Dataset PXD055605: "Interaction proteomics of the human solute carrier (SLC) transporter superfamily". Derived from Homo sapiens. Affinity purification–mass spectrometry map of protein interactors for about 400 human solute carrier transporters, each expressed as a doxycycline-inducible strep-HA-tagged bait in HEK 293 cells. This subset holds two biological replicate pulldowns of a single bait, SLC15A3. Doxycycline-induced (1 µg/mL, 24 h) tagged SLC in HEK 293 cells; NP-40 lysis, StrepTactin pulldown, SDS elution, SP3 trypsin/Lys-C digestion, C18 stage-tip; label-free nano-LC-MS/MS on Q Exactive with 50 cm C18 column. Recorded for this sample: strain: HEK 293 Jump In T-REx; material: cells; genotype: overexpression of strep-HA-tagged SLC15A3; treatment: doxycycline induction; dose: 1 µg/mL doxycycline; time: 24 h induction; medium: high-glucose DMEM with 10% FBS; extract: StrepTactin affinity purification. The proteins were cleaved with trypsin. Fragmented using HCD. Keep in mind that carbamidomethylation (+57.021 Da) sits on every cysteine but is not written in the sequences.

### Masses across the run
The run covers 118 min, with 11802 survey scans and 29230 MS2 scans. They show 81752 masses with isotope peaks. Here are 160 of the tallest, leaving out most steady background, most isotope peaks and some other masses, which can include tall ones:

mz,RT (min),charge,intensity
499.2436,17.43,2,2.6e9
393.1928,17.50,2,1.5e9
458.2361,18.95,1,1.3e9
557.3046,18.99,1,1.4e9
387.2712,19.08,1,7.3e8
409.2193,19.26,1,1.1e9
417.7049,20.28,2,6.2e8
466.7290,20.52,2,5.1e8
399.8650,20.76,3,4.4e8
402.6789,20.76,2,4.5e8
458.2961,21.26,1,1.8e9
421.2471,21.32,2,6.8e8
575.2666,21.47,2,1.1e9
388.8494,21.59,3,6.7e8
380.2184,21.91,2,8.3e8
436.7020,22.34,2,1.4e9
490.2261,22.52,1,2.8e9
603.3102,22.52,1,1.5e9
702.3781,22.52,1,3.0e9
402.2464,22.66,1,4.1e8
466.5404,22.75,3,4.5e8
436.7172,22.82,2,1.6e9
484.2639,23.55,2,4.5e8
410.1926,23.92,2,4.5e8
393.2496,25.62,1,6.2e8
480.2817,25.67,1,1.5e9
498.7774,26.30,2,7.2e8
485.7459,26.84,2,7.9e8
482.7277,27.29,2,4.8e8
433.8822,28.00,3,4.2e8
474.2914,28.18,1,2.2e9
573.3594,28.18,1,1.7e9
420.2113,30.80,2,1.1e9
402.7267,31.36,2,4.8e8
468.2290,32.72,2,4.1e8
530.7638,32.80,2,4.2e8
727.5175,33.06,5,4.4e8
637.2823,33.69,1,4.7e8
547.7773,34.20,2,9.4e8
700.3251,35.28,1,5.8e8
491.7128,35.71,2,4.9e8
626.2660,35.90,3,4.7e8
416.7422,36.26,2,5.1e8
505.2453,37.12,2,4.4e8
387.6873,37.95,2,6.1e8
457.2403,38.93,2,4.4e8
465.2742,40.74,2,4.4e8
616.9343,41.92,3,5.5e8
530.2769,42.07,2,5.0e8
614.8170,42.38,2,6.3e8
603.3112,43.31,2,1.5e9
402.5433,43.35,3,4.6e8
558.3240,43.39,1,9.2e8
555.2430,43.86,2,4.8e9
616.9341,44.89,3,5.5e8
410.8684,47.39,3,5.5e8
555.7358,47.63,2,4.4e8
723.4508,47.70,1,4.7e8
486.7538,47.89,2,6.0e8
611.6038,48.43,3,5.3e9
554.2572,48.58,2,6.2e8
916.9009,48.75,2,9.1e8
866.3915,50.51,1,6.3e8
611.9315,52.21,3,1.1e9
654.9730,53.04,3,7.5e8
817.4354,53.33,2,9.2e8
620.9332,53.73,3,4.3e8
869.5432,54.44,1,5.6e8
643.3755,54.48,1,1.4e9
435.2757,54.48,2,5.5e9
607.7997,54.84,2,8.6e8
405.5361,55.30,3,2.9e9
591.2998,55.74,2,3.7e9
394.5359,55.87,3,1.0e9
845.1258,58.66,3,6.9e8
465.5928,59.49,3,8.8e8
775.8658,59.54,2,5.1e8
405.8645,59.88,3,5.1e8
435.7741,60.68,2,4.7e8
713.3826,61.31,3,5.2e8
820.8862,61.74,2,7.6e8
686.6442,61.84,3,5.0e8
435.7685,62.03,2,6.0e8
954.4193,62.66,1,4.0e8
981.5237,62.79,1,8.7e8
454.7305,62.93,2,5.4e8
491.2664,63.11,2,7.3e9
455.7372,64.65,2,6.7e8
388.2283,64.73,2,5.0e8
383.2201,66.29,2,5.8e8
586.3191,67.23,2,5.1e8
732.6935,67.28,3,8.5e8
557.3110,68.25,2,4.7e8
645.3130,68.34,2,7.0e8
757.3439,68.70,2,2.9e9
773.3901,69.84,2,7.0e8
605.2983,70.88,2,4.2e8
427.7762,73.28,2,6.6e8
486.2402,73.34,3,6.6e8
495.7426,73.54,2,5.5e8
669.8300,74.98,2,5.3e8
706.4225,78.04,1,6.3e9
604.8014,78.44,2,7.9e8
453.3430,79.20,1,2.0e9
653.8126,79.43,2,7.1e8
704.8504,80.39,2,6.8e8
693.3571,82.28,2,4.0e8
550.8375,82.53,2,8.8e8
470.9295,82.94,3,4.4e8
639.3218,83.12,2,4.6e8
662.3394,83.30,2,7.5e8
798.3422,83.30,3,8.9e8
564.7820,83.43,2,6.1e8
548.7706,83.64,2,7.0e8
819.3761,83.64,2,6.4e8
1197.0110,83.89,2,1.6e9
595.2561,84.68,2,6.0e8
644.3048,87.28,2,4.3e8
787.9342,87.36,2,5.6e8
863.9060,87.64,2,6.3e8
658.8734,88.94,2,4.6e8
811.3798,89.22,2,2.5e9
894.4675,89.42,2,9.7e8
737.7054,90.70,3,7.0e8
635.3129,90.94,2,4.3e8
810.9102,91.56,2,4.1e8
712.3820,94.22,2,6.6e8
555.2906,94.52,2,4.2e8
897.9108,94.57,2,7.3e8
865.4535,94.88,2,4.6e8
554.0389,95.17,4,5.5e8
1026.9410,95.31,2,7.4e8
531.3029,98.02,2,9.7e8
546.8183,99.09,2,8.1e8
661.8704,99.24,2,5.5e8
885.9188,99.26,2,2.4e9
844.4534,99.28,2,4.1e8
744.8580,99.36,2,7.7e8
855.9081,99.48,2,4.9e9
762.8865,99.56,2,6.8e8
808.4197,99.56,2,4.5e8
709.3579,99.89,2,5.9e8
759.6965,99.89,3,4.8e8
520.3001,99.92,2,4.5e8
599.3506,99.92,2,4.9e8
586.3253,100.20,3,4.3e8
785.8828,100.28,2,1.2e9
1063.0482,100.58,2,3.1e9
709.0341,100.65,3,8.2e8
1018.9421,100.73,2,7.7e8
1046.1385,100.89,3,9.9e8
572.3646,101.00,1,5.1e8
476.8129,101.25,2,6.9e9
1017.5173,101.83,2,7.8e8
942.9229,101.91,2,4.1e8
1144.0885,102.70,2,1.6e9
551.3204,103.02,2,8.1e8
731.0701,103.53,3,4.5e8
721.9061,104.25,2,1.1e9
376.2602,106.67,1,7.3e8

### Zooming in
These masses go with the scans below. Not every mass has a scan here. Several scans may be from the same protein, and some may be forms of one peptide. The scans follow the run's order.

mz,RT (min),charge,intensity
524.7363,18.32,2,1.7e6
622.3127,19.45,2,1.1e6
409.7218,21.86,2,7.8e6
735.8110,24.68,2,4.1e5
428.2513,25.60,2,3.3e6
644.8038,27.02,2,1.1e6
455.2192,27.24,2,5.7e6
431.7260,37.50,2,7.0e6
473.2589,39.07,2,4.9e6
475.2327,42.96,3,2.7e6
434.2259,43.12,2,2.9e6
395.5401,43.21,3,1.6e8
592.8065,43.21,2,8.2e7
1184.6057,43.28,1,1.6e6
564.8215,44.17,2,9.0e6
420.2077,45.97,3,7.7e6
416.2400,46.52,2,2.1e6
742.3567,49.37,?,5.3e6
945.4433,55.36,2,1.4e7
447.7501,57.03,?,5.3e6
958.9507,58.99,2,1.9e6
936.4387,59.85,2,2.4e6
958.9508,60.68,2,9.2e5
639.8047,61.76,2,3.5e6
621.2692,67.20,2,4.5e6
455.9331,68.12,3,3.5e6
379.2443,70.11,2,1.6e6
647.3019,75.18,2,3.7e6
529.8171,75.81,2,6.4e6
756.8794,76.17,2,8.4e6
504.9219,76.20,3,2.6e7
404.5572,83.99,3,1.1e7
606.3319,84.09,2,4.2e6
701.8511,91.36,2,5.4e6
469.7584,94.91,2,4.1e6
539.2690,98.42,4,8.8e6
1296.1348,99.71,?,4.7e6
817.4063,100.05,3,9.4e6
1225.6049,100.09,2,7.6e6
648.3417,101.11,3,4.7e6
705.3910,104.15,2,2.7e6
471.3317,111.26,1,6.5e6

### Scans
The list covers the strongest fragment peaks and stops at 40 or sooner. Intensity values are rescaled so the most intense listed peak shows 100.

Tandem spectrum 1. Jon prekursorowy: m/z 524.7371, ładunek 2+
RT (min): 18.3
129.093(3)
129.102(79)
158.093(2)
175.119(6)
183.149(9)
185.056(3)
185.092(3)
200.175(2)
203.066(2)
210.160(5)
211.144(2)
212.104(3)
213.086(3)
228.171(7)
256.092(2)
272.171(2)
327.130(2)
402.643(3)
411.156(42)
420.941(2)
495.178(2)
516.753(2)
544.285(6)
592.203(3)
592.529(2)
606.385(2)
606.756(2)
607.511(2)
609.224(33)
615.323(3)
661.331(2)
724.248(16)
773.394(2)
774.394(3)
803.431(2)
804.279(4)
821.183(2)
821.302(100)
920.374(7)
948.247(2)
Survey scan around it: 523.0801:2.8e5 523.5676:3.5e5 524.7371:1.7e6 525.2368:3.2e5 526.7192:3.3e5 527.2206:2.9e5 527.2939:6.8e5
Best match: KVPDNCCR
P(correct): 0.99
Ion assignments: 158.093 = y1-NH3; 175.119 = y1; 185.092 = int. PD-CO; 200.175 = a2; 210.160 = b2-H2O; 211.144 = b2-NH3; 213.086 = int. PD; 228.171 = b2; 327.130 = int. PDN; 402.643 = y6-NH3²⁺; 411.156 = y6²⁺; 495.178 = y3; 592.203 = y4-NH3; 609.224 = y4; 724.248 = y5; 804.279 = y6-NH3; 821.302 = y6; 920.374 = y7

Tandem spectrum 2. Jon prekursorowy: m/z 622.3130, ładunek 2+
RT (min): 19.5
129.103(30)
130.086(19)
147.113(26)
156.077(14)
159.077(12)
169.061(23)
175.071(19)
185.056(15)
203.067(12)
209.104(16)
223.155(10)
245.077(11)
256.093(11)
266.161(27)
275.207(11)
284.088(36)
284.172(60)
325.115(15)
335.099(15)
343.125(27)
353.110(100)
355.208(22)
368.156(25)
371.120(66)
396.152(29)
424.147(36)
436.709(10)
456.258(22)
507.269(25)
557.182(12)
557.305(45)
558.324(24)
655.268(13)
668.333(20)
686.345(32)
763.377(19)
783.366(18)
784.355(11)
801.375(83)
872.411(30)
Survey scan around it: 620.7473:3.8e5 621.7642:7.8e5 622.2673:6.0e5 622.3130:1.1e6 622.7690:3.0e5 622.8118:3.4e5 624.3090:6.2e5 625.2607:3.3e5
Best match: TEHLTEEEKK
P(correct): 0.90
Ion assignments: 129.103 = y1-H2O; 130.086 = y1-NH3; 147.113 = y1; 275.207 = y2; 368.156 = b3; 507.269 = y8²⁺; 763.377 = y6

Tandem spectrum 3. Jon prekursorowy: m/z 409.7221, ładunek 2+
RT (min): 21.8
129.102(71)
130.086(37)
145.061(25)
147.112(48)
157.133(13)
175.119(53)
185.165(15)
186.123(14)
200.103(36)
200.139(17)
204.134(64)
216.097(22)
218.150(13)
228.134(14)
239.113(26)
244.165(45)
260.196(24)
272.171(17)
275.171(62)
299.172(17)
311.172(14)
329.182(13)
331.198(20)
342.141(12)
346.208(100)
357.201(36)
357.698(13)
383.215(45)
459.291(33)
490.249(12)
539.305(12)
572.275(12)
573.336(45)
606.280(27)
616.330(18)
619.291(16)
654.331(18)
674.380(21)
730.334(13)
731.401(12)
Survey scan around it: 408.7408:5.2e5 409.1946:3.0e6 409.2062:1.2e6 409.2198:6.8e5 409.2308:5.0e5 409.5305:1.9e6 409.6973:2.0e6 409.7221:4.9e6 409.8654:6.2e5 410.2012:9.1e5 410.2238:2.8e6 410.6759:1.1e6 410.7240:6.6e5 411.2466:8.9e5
Best match: no confident match

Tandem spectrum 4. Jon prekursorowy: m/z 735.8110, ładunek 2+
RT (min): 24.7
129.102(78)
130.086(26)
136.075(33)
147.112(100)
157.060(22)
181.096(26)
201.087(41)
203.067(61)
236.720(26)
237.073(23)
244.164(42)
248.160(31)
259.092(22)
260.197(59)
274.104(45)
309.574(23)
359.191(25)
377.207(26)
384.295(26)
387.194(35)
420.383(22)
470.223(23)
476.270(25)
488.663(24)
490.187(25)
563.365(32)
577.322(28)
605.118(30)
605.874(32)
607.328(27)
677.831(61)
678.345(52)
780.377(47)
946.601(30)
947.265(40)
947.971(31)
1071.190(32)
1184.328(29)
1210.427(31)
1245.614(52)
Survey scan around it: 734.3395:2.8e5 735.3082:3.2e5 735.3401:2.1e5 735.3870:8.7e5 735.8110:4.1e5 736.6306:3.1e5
Best match: YCGHCNTTTDIK picked at isotope +1
P(correct): 0.80
Ion assignments: 129.102 = y1-H2O; 130.086 = y1-NH3; 136.075 = imm. Y; 147.112 = y1; 260.197 = y2; 476.270 = y4; 577.322 = y5; 1210.427 = b10

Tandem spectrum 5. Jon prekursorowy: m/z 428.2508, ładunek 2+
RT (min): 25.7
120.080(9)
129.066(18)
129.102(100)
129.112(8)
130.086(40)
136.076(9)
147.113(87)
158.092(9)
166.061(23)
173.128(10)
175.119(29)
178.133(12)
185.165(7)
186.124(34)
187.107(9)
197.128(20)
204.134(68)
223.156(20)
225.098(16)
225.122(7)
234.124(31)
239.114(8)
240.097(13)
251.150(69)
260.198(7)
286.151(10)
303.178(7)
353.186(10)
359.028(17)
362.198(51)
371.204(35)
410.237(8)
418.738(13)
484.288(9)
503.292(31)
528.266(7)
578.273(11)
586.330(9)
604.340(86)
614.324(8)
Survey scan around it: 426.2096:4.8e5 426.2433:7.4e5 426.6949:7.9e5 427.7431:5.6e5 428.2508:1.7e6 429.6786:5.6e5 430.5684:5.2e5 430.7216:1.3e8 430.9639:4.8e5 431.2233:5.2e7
Best match: LHTSIAGR picked at isotope +1
P(correct): 0.90
Ion assignments: 158.092 = y1-NH3; 175.119 = y1; 223.156 = a2; 251.150 = b2; 286.151 = y3-NH3; 303.178 = y3; 362.198 = y7-H2O²⁺; 371.204 = y7²⁺; 418.738 = parent-H2O²⁺; 503.292 = y5; 586.330 = y6-H2O; 604.340 = y6

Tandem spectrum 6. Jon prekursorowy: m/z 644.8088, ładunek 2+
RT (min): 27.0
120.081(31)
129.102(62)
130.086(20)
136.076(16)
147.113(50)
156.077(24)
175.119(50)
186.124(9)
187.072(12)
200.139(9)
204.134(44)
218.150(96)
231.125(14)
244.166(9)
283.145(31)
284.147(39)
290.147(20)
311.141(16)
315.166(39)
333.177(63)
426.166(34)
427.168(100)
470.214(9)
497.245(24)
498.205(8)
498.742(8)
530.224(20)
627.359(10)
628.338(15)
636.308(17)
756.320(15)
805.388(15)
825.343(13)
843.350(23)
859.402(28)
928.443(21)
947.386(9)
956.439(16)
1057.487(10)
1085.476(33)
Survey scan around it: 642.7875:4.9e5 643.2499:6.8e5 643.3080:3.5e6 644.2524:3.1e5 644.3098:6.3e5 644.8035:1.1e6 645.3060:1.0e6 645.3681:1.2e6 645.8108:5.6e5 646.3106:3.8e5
Best match: RDEEPESIEGK
P(correct): 0.90
Ion assignments: 129.102 = y1-H2O; 130.086 = y1-NH3; 147.113 = y1; 186.124 = y2-H2O; 204.134 = y2; 315.166 = y3-H2O; 333.177 = y3; 470.214 = b8-NH3²⁺; 530.224 = b4; 756.320 = b6; 825.343 = b7-H2O; 843.350 = b7; 928.443 = a8; 956.439 = b8; 1057.487 = a9; 1085.476 = b9

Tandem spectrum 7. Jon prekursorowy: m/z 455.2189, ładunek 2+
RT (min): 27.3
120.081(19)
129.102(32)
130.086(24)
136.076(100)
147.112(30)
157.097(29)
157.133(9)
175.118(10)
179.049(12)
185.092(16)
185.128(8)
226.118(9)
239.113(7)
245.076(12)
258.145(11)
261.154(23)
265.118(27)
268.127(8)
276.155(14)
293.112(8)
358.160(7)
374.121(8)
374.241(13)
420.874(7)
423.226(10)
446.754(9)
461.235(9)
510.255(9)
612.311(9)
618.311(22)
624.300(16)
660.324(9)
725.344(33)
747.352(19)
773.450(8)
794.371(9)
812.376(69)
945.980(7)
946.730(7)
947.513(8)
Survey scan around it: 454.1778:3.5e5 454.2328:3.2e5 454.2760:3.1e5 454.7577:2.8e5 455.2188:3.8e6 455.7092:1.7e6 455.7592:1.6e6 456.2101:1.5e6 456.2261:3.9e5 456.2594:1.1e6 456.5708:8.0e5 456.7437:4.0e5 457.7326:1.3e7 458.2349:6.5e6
Best match: PSTNSFEK
P(correct): 0.99
Ion assignments: 120.081 = imm. F; 129.102 = y1-H2O; 130.086 = y1-NH3; 147.112 = y1; 157.097 = a2; 185.092 = b2; 258.145 = a3; 268.127 = b3-H2O; 276.155 = y2; 423.226 = y3; 510.255 = y4; 624.300 = y5; 725.344 = y6; 794.371 = y7-H2O; 812.376 = y7

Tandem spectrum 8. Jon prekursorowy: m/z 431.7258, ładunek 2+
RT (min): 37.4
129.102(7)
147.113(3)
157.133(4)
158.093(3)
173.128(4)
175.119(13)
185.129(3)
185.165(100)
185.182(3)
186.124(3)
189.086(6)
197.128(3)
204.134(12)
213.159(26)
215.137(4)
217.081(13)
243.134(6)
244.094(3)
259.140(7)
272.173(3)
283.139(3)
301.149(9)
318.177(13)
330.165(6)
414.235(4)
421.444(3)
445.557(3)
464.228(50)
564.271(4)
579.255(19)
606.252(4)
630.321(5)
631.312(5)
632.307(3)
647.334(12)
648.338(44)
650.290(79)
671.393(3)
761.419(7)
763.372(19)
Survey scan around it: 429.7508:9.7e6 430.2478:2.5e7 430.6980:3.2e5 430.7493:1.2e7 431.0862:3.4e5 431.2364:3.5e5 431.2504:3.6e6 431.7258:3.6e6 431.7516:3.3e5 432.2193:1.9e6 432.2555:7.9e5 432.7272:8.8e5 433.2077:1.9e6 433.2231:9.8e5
Best match: VLADGMTR
P(correct): 0.99
Ion assignments: 157.133 = int. LA-CO; 158.093 = y1-NH3; 175.119 = y1; 185.129 = int. LA; 185.165 = a2; 213.159 = b2; 244.094 = int. ADG; 259.140 = y2-NH3; 464.228 = y4; 579.255 = y5; 650.290 = y6; 763.372 = y7

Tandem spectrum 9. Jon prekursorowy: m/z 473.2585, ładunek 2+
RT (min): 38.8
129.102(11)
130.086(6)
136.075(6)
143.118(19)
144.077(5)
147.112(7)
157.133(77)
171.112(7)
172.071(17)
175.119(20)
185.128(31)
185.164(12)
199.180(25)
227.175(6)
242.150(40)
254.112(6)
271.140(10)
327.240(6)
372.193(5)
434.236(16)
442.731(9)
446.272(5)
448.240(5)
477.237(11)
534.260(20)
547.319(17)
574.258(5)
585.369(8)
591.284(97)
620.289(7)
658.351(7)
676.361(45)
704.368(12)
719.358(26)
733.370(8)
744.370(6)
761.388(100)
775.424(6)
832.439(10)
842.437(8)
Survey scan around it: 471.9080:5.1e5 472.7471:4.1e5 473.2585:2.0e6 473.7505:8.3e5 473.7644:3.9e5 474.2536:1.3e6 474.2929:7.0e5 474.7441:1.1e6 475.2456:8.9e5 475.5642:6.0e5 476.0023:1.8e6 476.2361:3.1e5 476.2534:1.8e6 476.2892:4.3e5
Best match: AIGLGGGASSR
P(correct): 0.99
Ion assignments: 143.118 = int. IG-CO; 157.133 = a2; 171.112 = int. IG; 175.119 = y1; 185.128 = b2; 242.150 = b3; 372.193 = y9-H2O²⁺; 477.237 = y5; 534.260 = y6; 574.258 = y7-NH3; 591.284 = y7; 704.368 = y8; 744.370 = y9-NH3; 761.388 = y9
Probably mixed in: NGVELSATR/2 at m/z 473.75, with 172.071 = b2; 271.140 = b3; 434.236 = y4; 547.319 = y5; 676.361 = y6

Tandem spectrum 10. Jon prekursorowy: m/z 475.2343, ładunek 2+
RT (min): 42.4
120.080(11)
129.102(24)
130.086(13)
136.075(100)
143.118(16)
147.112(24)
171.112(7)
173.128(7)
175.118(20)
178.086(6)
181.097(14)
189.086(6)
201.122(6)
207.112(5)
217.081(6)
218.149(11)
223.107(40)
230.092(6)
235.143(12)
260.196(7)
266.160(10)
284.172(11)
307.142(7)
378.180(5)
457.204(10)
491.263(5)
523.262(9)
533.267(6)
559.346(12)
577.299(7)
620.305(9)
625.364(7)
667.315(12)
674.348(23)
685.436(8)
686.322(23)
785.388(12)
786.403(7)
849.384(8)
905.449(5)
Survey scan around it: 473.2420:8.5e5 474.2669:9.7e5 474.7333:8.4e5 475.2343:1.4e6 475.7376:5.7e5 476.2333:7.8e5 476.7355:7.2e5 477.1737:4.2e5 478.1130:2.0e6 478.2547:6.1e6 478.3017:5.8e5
Best match: VCRAEEGK picked at isotope +1
P(correct): 0.70
Next best: KEDVEMAK, 0.10
More than one sequence is compatible with the scan.
Ion assignments, taking the likeliest candidate: 129.102 = y1-H2O; 130.086 = y1-NH3; 147.112 = y1; 533.267 = y5; 849.384 = y7

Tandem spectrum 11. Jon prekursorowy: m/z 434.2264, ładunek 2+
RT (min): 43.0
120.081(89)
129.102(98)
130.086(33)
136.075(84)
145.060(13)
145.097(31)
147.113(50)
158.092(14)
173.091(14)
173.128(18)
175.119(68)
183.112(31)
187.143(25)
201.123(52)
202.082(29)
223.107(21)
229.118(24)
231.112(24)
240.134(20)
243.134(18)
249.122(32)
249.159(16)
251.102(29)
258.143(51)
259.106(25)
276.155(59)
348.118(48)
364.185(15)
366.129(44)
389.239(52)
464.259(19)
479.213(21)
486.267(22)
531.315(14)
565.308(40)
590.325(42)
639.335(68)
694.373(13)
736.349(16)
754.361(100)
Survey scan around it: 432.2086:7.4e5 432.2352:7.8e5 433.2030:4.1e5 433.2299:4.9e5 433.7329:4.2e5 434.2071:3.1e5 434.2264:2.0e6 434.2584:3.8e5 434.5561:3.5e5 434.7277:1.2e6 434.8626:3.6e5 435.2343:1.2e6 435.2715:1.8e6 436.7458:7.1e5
Best match: IDSYLEK
P(correct): 0.99
Ion assignments: 129.102 = y1-H2O; 130.086 = y1-NH3; 136.075 = imm. Y; 147.113 = y1; 201.123 = a2; 223.107 = int. SY-CO; 229.118 = b2; 243.134 = int. LE; 251.102 = int. SY; 258.143 = y2-H2O; 276.155 = y2; 348.118 = int. DSY-H2O; 364.185 = int. SYL; 366.129 = int. DSY; 389.239 = y3; 479.213 = b4; 639.335 = y5; 736.349 = y6-H2O; 754.361 = y6

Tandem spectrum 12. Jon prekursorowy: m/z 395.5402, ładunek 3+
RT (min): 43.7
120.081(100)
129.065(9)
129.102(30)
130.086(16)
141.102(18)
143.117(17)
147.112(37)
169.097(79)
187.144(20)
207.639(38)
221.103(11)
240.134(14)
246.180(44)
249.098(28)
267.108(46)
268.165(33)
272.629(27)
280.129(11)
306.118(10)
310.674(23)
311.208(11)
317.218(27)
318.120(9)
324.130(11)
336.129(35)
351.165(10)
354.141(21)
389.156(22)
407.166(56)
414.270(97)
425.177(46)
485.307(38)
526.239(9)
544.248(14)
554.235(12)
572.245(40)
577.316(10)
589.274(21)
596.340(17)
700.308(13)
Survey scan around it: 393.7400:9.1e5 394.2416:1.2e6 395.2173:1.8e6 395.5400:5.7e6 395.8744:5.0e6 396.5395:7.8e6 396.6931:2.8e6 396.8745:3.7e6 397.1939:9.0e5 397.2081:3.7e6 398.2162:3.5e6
Best match: EHSAFQAPAVK
P(correct): 0.99
Ion assignments: 120.081 = imm. F; 129.102 = y1-H2O; 130.086 = y1-NH3; 141.102 = int. AP-CO; 147.112 = y1; 169.097 = int. AP; 207.639 = y4²⁺; 240.134 = int. APA; 246.180 = y2; 249.098 = b2-H2O; 267.108 = b2; 268.165 = int. PAV; 317.218 = y3; 336.129 = b3-H2O; 354.141 = b3; 407.166 = b4-H2O; 414.270 = y4; 425.177 = b4; 485.307 = y5; 544.248 = a5; 554.235 = b5-H2O; 572.245 = b5; 596.340 = y6-NH3; 700.308 = b6

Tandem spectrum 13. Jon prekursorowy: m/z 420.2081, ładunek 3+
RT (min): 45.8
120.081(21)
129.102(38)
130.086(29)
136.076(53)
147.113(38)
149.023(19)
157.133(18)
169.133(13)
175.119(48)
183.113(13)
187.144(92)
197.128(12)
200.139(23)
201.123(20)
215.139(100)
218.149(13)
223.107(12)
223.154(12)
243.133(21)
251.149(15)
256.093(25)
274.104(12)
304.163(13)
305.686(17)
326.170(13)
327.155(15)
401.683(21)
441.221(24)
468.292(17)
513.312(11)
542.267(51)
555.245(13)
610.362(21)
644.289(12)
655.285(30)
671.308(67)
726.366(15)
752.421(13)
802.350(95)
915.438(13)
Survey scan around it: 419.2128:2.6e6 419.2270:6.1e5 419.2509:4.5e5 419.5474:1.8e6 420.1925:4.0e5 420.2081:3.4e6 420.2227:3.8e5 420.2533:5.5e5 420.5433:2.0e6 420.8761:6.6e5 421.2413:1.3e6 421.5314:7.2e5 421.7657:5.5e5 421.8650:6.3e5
Best match: LETLMETHER
P(correct): 0.99
Ion assignments: 175.119 = y1; 215.139 = a2; 243.133 = b2; 304.163 = y2; 326.170 = b3-H2O; 327.155 = y5-H2O²⁺; 401.683 = y6²⁺; 441.221 = y3; 542.267 = y4; 671.308 = y5; 802.350 = y6; 915.438 = y7

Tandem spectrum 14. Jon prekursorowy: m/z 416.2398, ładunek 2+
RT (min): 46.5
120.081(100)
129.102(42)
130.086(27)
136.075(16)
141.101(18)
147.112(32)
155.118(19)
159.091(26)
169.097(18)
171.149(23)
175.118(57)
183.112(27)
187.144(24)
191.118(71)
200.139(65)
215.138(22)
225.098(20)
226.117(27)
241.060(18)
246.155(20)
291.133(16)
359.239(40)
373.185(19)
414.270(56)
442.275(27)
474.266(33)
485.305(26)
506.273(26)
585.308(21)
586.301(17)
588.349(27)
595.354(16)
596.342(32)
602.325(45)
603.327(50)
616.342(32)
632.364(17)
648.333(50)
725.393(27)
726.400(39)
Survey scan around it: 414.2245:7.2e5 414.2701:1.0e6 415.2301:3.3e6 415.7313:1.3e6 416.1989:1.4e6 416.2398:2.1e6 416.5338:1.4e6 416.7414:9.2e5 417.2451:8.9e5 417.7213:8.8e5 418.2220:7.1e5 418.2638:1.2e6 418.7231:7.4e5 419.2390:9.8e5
Compared with scan 12, this peptide measures about 353.13 Da lighter. Recurring here: that scan's y1, y4 and y5.
Best match: AFQAPAVK
P(correct): 0.98
Ion assignments: 120.081 = imm. F; 129.102 = y1-H2O; 130.086 = y1-NH3; 147.112 = y1; 191.118 = a2; 414.270 = y4; 485.305 = y5; 586.301 = b6; 596.342 = y6-NH3

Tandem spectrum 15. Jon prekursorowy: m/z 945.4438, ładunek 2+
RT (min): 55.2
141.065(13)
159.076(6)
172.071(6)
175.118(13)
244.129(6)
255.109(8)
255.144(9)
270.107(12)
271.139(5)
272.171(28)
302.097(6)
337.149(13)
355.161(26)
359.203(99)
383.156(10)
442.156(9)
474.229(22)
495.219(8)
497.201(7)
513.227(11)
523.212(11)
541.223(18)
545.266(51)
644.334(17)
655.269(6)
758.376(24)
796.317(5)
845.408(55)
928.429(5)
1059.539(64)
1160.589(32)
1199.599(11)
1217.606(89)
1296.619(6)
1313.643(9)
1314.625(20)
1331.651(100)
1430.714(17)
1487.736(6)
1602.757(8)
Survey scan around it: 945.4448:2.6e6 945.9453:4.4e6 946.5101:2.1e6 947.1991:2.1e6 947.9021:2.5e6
Best match: GTEN[Deamidated]GVNGTLTSNVADSPR
P(correct): 0.99
Ion assignments: 141.065 = b2-H2O; 159.076 = b2; 172.071 = int. NG; 175.118 = y1; 255.144 = y2-NH3; 270.107 = b3-H2O; 271.139 = int. GVN; 272.171 = y2; 302.097 = int. EN[Deamidated]G; 359.203 = y3; 442.156 = b5-H2O; 474.229 = y4; 541.223 = b6-H2O; 545.266 = y5; 644.334 = y6; 655.269 = b7-H2O; 758.376 = y7; 845.408 = y8; 1059.539 = y10; 1160.589 = y11; 1199.599 = y12-H2O; 1217.606 = y12; 1313.643 = y13-H2O; 1314.625 = y13-NH3; 1331.651 = y13; 1430.714 = y14; 1487.736 = y15; 1602.757 = y16

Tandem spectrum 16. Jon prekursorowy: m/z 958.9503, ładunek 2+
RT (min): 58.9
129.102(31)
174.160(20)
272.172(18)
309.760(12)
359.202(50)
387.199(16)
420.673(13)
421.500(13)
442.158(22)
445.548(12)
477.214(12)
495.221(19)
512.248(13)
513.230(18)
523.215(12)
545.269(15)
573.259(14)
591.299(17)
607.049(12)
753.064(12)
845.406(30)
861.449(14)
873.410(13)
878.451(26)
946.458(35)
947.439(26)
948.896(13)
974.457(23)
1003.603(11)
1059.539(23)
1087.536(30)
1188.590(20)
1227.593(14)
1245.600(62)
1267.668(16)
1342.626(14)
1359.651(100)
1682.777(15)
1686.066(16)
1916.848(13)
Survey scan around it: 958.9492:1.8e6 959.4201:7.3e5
Best match: GTENGVNGT[Formyl]LTSNVADSPR
P(correct): 0.35
Next best: GTENGVNGTLT[Formyl]SNVADSPR, 0.25; GTENGVNGTLTS[Formyl]NVADSPR, 0.15; GTENGVNGTLTSNVADS[Formyl]PR, 0.15
Too few site-determining ions to place the modification firmly.
Ion assignments, taking the likeliest candidate: 272.172 = y2; 359.202 = y3; 442.158 = b5-NH3; 545.269 = y5; 845.406 = y8; 946.458 = y9; 1059.539 = y10; 1188.590 = y11; 1227.593 = y12-H2O; 1245.600 = y12; 1342.626 = y13-NH3; 1359.651 = y13

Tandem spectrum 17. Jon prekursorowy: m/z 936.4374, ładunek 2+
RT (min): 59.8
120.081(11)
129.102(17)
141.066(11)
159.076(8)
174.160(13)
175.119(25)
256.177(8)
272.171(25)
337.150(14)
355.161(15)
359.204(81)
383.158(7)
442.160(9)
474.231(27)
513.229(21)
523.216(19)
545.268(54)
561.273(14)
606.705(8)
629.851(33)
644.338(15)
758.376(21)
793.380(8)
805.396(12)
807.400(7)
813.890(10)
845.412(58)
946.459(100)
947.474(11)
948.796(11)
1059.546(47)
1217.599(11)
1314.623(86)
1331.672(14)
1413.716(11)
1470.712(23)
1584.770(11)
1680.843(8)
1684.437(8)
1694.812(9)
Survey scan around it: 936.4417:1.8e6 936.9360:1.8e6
Relative to scan 15, this peptide measures about 18.01 Da lighter. Shared peaks include that scan's y3, y4, y5, y6, y7, y8, y10 and y12. Shifted by that mass: scan 15's y16 to 1584.770.
Best match: GTENGVN[Ammonia-loss]GTLTSNVADSPR
P(correct): 0.60
Next best: GTEN[Ammonia-loss]GVNGTLTSNVADSPR, 0.10
Too few site-determining ions to place the modification firmly.
Ion assignments, taking the likeliest candidate: 141.066 = b2-H2O; 159.076 = b2; 175.119 = y1; 272.171 = y2; 355.161 = int. VN[Ammonia-loss]GT; 359.204 = y3; 442.160 = b5-NH3; 474.231 = y4; 545.268 = y5; 644.338 = y6; 758.376 = y7; 845.412 = y8; 946.459 = y9; 1059.546 = y10; 1217.599 = y12; 1314.623 = y13; 1470.712 = y15; 1584.770 = y16

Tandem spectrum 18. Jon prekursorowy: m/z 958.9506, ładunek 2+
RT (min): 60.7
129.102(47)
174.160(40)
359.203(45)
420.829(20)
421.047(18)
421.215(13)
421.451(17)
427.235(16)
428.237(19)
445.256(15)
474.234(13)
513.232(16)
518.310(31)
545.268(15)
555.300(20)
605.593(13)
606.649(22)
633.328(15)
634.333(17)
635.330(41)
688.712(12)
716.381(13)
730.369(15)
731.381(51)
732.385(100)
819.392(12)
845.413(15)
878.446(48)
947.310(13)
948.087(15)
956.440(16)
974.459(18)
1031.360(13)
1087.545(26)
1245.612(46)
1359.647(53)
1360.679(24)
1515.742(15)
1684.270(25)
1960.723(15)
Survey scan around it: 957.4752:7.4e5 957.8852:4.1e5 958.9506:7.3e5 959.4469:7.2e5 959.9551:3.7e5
Relative to scan 15, the neutral mass is about 27.01 Da heavier. Shared peaks include that scan's y3, y4, y5 and y8.
Best match: GTENGVNGTLT[Formyl]SNVADSPR
P(correct): 0.90
Ion assignments: 359.203 = y3; 474.234 = y4; 545.268 = y5; 845.413 = y8; 956.440 = y9-H2O; 974.459 = y9; 1087.545 = y10; 1245.612 = y12; 1359.647 = y13; 1515.742 = y15

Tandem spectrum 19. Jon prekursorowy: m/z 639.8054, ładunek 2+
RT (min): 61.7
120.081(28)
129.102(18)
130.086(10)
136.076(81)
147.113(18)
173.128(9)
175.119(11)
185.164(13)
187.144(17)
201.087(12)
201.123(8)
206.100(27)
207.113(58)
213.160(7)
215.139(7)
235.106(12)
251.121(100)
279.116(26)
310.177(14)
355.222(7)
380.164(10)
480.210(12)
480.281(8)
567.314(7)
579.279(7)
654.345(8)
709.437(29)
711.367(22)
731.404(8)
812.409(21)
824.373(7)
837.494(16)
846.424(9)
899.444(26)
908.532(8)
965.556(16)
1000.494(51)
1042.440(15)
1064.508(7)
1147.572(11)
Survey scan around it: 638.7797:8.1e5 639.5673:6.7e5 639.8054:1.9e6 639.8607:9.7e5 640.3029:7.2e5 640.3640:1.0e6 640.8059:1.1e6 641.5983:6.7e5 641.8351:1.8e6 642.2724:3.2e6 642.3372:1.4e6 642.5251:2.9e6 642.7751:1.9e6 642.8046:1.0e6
Best match: MFTSTGSSGLYK
P(correct): 0.99
Ion assignments: 120.081 = imm. F; 129.102 = y1-H2O; 130.086 = y1-NH3; 136.076 = imm. Y; 147.113 = y1; 251.121 = a2; 279.116 = b2; 310.177 = y2; 380.164 = b3; 480.281 = y4; 567.314 = y5; 654.345 = y6; 711.367 = y7; 812.409 = y8; 899.444 = y9; 1000.494 = y10; 1147.572 = y11

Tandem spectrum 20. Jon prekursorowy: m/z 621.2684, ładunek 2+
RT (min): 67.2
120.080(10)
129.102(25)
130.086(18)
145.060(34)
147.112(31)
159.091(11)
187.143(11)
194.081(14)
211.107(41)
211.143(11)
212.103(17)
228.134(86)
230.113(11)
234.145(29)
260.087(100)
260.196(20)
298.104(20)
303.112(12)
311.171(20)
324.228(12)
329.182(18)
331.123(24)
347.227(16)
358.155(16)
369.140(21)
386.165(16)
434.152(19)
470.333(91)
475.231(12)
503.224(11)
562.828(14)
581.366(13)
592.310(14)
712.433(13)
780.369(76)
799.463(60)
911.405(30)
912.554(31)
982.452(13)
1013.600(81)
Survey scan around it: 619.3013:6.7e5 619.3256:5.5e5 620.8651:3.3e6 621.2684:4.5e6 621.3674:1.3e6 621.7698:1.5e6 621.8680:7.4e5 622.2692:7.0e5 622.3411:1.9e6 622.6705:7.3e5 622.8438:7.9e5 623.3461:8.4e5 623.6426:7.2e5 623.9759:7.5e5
Best match: SGDAMGMNMISK
P(correct): 0.99
Ion assignments: 129.102 = y1-H2O; 130.086 = y1-NH3; 145.060 = b2; 147.112 = y1; 234.145 = y2; 260.087 = b3; 303.112 = int. GMN; 331.123 = b4; 347.227 = y3; 434.152 = int. MGMN; 592.310 = y5; 780.369 = y7; 911.405 = y8; 982.452 = y9
Probably mixed in: VQTLSNQPLLK/2 at m/z 620.87, with 228.134 = b2; 260.196 = y2; 329.182 = b3; 470.333 = y4; 712.433 = y6; 799.463 = y7; 912.554 = y8; 1013.600 = y9

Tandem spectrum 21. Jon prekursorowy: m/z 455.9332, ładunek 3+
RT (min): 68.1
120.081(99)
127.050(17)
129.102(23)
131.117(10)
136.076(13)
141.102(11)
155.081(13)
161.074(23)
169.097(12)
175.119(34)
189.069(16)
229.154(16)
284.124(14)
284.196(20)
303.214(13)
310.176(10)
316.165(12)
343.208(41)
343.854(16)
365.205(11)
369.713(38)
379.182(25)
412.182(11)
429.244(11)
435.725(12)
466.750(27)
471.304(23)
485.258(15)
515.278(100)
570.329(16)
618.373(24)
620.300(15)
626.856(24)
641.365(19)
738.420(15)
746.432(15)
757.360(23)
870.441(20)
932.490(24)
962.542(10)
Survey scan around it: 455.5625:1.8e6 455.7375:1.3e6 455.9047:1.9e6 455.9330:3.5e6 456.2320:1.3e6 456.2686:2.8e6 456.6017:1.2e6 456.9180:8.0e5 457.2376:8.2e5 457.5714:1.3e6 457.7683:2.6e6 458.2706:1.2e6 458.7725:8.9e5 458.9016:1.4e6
Best match: LGLLVLHDSDRK
P(correct): 0.99
Ion assignments: 129.102 = y1-H2O; 284.196 = b3; 303.214 = y2; 379.182 = y6²⁺; 435.725 = y7²⁺; 485.258 = y8²⁺; 620.300 = y5; 626.856 = y11²⁺; 757.360 = y6; 870.441 = y7

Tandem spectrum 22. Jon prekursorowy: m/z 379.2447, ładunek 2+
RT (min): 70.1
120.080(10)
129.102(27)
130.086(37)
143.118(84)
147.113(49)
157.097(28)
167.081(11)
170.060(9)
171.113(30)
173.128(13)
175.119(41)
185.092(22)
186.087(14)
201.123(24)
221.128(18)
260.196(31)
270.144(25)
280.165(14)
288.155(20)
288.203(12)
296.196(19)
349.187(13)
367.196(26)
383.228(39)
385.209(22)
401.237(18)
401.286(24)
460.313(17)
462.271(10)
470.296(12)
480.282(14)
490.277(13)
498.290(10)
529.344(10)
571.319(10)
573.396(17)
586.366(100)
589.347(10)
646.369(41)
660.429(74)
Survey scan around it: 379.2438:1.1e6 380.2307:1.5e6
Best match: SLSPLIK
P(correct): 0.55
Next best: ISPVTLK, 0.40
More than one sequence is compatible with the scan.
Ion assignments, taking the likeliest candidate: 129.102 = y1-H2O; 130.086 = y1-NH3; 147.113 = y1; 173.128 = a2; 201.123 = b2; 260.196 = y2; 270.144 = b3-H2O; 288.155 = b3; 367.196 = b4-H2O; 385.209 = b4; 470.296 = a5; 480.282 = b5-H2O; 498.290 = b5

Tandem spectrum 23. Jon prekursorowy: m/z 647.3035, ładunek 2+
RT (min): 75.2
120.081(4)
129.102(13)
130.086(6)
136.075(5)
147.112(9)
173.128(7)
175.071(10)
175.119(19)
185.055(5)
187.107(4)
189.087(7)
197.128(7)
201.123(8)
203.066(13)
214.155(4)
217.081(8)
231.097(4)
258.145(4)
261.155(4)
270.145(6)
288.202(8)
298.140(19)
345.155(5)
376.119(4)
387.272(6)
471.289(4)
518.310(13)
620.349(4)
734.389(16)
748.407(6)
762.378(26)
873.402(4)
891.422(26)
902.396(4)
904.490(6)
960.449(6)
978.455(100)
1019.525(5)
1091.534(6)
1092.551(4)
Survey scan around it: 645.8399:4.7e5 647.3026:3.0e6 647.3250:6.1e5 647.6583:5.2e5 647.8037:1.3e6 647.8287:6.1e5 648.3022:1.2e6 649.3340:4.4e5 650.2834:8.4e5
Best match: DSISEDEMVLR
P(correct): 0.99
Ion assignments: 173.128 = int. SI-CO; 175.071 = a2; 175.119 = y1; 185.055 = b2-H2O; 189.087 = int. SE-CO; 201.123 = int. SI; 203.066 = b2; 217.081 = int. SE; 288.202 = y2; 298.140 = b3-H2O; 376.119 = int. DEM; 387.272 = y3; 518.310 = y4; 762.378 = y6; 873.402 = y7-H2O; 891.422 = y7; 960.449 = y8-H2O; 978.455 = y8; 1091.534 = y9

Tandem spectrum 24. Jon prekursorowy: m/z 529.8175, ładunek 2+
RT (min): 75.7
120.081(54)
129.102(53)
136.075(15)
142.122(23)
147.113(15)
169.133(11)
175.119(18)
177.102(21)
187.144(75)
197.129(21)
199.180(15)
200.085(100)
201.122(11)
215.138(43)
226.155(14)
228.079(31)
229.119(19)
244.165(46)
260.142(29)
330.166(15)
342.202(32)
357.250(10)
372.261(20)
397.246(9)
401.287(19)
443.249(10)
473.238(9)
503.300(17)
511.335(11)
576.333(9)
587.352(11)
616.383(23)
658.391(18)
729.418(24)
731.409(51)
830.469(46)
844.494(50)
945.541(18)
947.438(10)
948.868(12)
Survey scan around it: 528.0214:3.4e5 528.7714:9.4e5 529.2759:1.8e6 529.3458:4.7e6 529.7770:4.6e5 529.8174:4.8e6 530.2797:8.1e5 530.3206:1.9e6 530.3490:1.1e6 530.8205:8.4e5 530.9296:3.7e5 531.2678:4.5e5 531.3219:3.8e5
Best match: LTLDLMKPK
P(correct): 0.99
Ion assignments: 129.102 = y1-H2O; 147.113 = y1; 187.144 = a2; 197.129 = b2-H2O; 215.138 = b2; 226.155 = y2-H2O; 244.165 = y2; 330.166 = int. TLD; 342.202 = int. LDL; 372.261 = y3; 443.249 = b4; 503.300 = y4; 616.383 = y5; 731.409 = y6; 844.494 = y7; 945.541 = y8

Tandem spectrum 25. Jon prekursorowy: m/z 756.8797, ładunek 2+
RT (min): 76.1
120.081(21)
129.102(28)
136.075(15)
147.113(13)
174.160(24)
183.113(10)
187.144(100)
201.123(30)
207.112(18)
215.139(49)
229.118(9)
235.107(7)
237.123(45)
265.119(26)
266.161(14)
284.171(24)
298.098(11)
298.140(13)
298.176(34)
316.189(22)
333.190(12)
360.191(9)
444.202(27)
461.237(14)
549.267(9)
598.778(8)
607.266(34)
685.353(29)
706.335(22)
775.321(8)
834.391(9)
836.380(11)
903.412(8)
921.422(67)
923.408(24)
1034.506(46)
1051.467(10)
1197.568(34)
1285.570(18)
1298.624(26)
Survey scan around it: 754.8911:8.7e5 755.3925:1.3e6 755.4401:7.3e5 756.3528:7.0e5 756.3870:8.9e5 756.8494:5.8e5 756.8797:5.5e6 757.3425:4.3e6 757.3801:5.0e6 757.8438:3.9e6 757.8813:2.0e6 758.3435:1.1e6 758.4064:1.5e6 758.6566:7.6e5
Best match: TLTYLSQVYCHK
P(correct): 0.99
Ion assignments: 129.102 = y1-H2O; 136.075 = imm. Y; 147.113 = y1; 183.113 = int. LS-H2O; 187.144 = a2; 201.123 = int. LS; 215.139 = b2; 237.123 = int. TY-CO; 265.119 = int. TY; 266.161 = y2-H2O; 284.171 = y2; 298.098 = int. CH; 298.176 = b3-H2O; 316.189 = b3; 444.202 = y3; 461.237 = b4-H2O; 607.266 = y4; 706.335 = y5; 834.391 = y6; 903.412 = y7-H2O; 921.422 = y7; 1034.506 = y8; 1197.568 = y9; 1298.624 = y10
Probably mixed in: EVSFQSTGESEWK/2 at m/z 757.34, with 229.118 = b2; 333.190 = y2; 549.267 = y4; 836.380 = b8; 923.408 = y8; 1051.467 = y9; 1285.570 = y11

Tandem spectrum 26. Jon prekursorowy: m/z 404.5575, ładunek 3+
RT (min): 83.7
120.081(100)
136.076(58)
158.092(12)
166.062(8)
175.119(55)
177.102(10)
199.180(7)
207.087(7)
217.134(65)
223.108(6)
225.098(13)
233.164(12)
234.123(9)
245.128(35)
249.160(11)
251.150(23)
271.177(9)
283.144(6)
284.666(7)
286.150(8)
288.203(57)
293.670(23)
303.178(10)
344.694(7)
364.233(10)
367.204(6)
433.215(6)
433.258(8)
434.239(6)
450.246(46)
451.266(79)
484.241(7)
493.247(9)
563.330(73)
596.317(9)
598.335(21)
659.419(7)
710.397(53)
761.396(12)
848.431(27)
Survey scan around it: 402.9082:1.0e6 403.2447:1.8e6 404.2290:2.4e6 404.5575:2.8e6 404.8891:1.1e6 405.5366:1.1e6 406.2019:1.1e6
Best match: LLHSYFYLR
P(correct): 0.99
Ion assignments: 120.081 = imm. F; 136.076 = imm. Y; 158.092 = y1-NH3; 175.119 = y1; 199.180 = a2; 207.087 = int. HS-H2O; 217.134 = b4-H2O²⁺; 225.098 = int. HS; 251.150 = int. LH; 271.177 = y2-NH3; 288.203 = y2; 364.233 = b3; 433.258 = b4-H2O; 434.239 = y3-NH3; 451.266 = b4; 484.241 = y7-H2O²⁺; 493.247 = y7²⁺; 596.317 = b5-H2O; 598.335 = y4; 761.396 = b6; 848.431 = y6

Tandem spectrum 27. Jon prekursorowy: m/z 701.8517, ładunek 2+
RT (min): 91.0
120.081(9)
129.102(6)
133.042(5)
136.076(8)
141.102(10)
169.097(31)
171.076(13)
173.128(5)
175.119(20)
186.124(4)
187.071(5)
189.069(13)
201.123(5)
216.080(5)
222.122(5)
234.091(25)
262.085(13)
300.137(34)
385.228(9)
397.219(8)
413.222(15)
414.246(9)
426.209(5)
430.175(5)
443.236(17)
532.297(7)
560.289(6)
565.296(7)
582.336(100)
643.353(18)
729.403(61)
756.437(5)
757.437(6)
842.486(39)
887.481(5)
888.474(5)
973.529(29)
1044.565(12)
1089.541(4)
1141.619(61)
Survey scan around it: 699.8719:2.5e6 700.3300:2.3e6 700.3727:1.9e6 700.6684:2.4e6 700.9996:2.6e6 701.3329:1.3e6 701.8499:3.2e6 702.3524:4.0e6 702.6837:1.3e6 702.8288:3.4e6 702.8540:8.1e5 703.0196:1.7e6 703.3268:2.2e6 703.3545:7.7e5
Best match: CTPAMLFPAPAAR
P(correct): 0.99
Ion assignments: 120.081 = imm. F; 133.042 = a1; 141.102 = int. PA-CO; 169.097 = int. PA; 175.119 = y1; 234.091 = a2; 262.085 = b2; 300.137 = int. PAM; 397.219 = y4-NH3; 413.222 = int. PAML; 414.246 = y4; 430.175 = b4; 560.289 = int. PAMLF; 582.336 = y6; 729.403 = y7; 842.486 = y8; 973.529 = y9; 1044.565 = y10; 1141.619 = y11

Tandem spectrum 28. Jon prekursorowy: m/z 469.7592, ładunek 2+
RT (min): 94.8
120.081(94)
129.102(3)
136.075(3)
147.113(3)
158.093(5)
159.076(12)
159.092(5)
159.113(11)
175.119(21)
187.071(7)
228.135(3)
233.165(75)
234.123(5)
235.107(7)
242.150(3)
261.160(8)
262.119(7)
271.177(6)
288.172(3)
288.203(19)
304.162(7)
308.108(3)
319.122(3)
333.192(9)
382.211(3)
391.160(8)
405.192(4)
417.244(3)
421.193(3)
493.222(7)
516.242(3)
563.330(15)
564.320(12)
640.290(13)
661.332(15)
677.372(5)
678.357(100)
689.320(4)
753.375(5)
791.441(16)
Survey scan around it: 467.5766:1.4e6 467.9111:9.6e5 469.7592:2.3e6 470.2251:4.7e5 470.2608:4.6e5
Best match: FINFQ[Deamidated]LR
P(correct): 0.85
Next best: FIN[Deamidated]FQLR, 0.10
Too few site-determining ions to place the modification firmly.
Ion assignments, taking the likeliest candidate: 120.081 = imm. F; 158.093 = y1-NH3; 175.119 = y1; 228.135 = int. IN; 233.165 = a2; 234.123 = int. NF-CO; 261.160 = b2; 262.119 = int. NF; 271.177 = y2-NH3; 288.203 = y2; 391.160 = int. NFQ[Deamidated]; 417.244 = y3; 564.320 = y4; 661.332 = y5-NH3; 678.357 = y5; 791.441 = y6

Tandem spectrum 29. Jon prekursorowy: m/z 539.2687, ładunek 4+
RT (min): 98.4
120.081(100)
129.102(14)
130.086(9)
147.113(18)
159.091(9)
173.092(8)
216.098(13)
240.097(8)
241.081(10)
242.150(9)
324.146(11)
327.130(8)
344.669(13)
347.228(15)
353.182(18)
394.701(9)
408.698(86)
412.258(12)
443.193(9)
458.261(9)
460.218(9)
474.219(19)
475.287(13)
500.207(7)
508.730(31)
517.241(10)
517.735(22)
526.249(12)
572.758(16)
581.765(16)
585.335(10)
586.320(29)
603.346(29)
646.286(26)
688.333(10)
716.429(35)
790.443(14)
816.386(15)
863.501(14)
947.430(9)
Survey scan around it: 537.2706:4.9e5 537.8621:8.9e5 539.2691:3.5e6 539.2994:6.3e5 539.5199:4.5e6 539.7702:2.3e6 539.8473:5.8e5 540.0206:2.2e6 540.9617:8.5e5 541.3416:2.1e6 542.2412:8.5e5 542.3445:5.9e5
Best match: HWHLNQMSQEFLQQSLK
P(correct): 0.99
Ion assignments: 120.081 = imm. F; 129.102 = y1-H2O; 130.086 = y1-NH3; 147.113 = y1; 159.091 = imm. W; 216.098 = int. SQ; 242.150 = int. LQ; 324.146 = b2; 344.669 = b5²⁺; 347.228 = y3; 408.698 = b6²⁺; 443.193 = b3-H2O; 458.261 = y4-NH3; 474.219 = b7²⁺; 475.287 = y4; 508.730 = b8-H2O²⁺; 517.735 = b8²⁺; 572.758 = b9-H2O²⁺; 581.765 = b9²⁺; 585.335 = y5-H2O; 586.320 = y5-NH3; 603.346 = y5; 646.286 = b10²⁺; 688.333 = b5; 716.429 = y6; 816.386 = b6; 863.501 = y7; 947.430 = b7

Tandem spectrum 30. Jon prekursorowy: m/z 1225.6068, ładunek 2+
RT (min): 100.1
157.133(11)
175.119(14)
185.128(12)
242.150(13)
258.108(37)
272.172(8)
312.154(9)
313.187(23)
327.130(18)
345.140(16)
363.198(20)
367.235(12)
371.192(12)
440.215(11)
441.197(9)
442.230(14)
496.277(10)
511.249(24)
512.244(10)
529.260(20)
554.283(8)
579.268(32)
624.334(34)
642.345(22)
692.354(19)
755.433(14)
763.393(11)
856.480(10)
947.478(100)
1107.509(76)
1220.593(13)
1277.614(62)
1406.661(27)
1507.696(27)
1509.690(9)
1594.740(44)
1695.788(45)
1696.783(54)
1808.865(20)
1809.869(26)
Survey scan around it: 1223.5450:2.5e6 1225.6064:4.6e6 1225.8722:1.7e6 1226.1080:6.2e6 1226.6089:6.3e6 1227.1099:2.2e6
Best match: AIQESLLTSTEGLCPSALSETSR
P(correct): 0.99
Ion assignments: 157.133 = a2; 175.119 = y1; 185.128 = b2; 242.150 = int. IQ; 258.108 = int. QE; 313.187 = b3; 327.130 = int. QES-H2O; 345.140 = int. QES; 363.198 = y3; 371.192 = int. IQE; 442.230 = b4; 511.249 = b5-H2O; 529.260 = b5; 579.268 = y5; 624.334 = b6-H2O; 642.345 = b6; 692.354 = y6; 755.433 = b7; 763.393 = y7; 856.480 = b8; 947.478 = y9; 1107.509 = y10; 1220.593 = y11; 1277.614 = y12; 1406.661 = y13; 1507.696 = y14; 1594.740 = y15; 1695.788 = y16; 1696.783 = y16 13C; 1808.865 = y17; 1809.869 = y17 13C

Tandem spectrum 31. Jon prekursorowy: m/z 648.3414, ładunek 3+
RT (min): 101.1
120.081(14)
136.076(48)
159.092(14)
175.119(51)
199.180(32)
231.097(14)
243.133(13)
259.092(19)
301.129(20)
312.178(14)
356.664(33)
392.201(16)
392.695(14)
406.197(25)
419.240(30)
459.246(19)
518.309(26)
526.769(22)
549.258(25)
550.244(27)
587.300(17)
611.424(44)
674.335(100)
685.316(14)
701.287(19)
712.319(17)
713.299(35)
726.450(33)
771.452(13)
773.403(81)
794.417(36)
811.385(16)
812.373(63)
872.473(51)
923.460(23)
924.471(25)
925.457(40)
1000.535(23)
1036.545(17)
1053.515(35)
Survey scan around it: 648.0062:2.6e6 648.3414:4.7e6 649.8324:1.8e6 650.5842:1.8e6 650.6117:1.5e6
Best match: QPGFHYVLQVVSQFHR picked at isotope +1
P(correct): 0.99
Ion assignments: 120.081 = imm. F; 136.076 = imm. Y; 175.119 = y1; 301.129 = int. HY; 312.178 = y2; 356.664 = b6-H2O²⁺; 406.197 = b7-H2O²⁺; 459.246 = y3; 526.769 = b9-H2O²⁺; 549.258 = b5-H2O; 550.244 = b5-NH3; 587.300 = y4; 674.335 = y5; 712.319 = b6-H2O; 713.299 = b6-NH3; 773.403 = y6; 811.385 = b7-H2O; 812.373 = b7-NH3; 872.473 = y7; 924.471 = b8-H2O; 925.457 = b8-NH3; 1000.535 = y8; 1053.515 = b9-NH3

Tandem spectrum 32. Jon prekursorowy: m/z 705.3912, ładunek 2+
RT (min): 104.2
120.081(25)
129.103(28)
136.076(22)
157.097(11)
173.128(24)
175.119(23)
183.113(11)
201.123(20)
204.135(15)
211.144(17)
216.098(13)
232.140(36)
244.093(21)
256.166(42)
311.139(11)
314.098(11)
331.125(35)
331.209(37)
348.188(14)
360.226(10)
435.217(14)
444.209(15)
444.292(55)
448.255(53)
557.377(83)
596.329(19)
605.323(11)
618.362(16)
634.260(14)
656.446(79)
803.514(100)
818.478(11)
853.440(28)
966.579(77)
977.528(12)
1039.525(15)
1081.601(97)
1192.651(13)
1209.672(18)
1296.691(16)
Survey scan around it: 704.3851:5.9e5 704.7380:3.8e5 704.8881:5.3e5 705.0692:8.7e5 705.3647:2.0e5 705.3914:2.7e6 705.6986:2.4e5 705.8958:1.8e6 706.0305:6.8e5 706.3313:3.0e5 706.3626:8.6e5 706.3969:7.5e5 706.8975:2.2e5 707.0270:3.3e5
Best match: LSQDYFVLLVGR
P(correct): 0.99
Ion assignments: 120.081 = imm. F; 129.103 = int. VG-CO; 136.076 = imm. Y; 157.097 = int. VG; 173.128 = a2; 175.119 = y1; 183.113 = b2-H2O; 201.123 = b2; 216.098 = int. SQ; 232.140 = y2; 244.093 = int. QD; 311.139 = int. YF; 331.125 = int. SQD; 331.209 = y3; 360.226 = int. FVL; 444.209 = b4; 444.292 = y4; 557.377 = y5; 596.329 = y10-H2O²⁺; 656.446 = y6; 803.514 = y7; 966.579 = y8; 1081.601 = y9; 1209.672 = y10; 1296.691 = y11

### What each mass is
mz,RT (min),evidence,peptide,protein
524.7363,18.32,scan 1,KVPDNCCR,HMGCR
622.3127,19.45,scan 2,TEHLTEEEKK,ANKRD13A
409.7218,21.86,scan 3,unassigned,-
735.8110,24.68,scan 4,YCGHCNTTTDIK picked at isotope +1 (uncertain),"WDTC1, if the peptide is right"
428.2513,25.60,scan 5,LHTSIAGR picked at isotope +1,HMGCR
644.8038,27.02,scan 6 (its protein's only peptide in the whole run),RDEEPESIEGK,ZNF609 (rests on one peptide)
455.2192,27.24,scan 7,PSTNSFEK,PGAP4
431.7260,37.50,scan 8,VLADGMTR,HMGCR
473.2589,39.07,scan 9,AIGLGGGASSR,HMGCR
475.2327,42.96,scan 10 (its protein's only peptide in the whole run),VCRAEEGK picked at isotope +1 (uncertain),"ZNF609, if the peptide is right (rests on one peptide)"
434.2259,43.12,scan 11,IDSYLEK,TTC27
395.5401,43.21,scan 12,EHSAFQAPAVK,TRAM1
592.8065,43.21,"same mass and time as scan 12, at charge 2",EHSAFQAPAVK,TRAM1
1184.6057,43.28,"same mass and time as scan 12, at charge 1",EHSAFQAPAVK,TRAM1
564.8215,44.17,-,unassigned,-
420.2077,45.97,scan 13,LETLMETHER,HMGCR
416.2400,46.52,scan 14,AFQAPAVK,TRAM1
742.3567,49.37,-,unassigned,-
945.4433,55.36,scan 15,GTEN[Deamidated]GVNGTLTSNVADSPR,TRAM1
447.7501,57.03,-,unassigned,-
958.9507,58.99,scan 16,GTENGVNGT[Formyl]LTSNVADSPR (site uncertain),TRAM1
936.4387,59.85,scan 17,GTENGVN[Ammonia-loss]GTLTSNVADSPR (uncertain),"TRAM1, if the peptide is right"
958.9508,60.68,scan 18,GTENGVNGTLT[Formyl]SNVADSPR,TRAM1
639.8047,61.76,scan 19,MFTSTGSSGLYK,UBAC2
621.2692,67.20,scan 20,SGDAMGMNMISK,HMGCR
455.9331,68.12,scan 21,LGLLVLHDSDRK,MFSD5
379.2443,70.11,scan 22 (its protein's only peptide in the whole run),SLSPLIK (uncertain),"HAUS6, if the peptide is right (rests on one peptide)"
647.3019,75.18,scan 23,DSISEDEMVLR,WDTC1
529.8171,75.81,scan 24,LTLDLMKPK,ANKRD13A
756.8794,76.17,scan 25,TLTYLSQVYCHK,PGAP4
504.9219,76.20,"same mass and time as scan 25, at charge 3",TLTYLSQVYCHK,PGAP4
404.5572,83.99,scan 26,LLHSYFYLR,PGAP4
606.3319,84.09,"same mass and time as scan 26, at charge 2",LLHSYFYLR,PGAP4
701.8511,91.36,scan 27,CTPAMLFPAPAAR,PGAP4
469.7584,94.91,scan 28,FINFQ[Deamidated]LR (site uncertain),TRAM1
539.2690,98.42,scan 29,HWHLNQMSQEFLQQSLK,PGAP4
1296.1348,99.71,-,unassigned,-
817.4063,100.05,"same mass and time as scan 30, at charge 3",AIQESLLTSTEGLCPSALSETSR,ANKRD13A
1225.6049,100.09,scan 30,AIQESLLTSTEGLCPSALSETSR,ANKRD13A
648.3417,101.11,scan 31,QPGFHYVLQVVSQFHR picked at isotope +1,PGAP4
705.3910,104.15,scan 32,LSQDYFVLLVGR,MFSD5
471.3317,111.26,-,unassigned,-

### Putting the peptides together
- Scans 1, 5, 8, 9, 13 and 20: 6 peptides of 3-hydroxy-3-methylglutaryl-coenzyme A reductase (HMGCR, P04035). These scans cover residues 363-370, 481-490, 572-590, 634-641 and 651-662 of its 888 residues.
- Scans 2, 24 and 30: 3 peptides of Ankyrin repeat domain-containing protein 13A (ANKRD13A, Q8IZ07). These scans cover residues 211-219, 282-291 and 527-549 of its 590 residues.
- Scans 7, 25, 26, 27, 29 and 31: 6 peptides of GPI-N-acetylgalactosamine transferase PGAP4 (PGAP4, Q9BRR3). These scans cover residues 46-71, 112-127, 179-186, 333-345 and 347-358 of its 403 residues.
- Scans 12, 14, 15, 16, 18 and 28: 4 peptides of Translocating chain-associated membrane protein 1 (TRAM1, Q15629). These scans cover residues 315-321, 325-335 and 349-367 of its 374 residues. Scan 17 may belong here too.
- Scans 21 and 32: 2 peptides of Molybdate-anion transporter (MFSD5, Q6N075). These scans cover residues 123-134 and 391-402 of its 450 residues.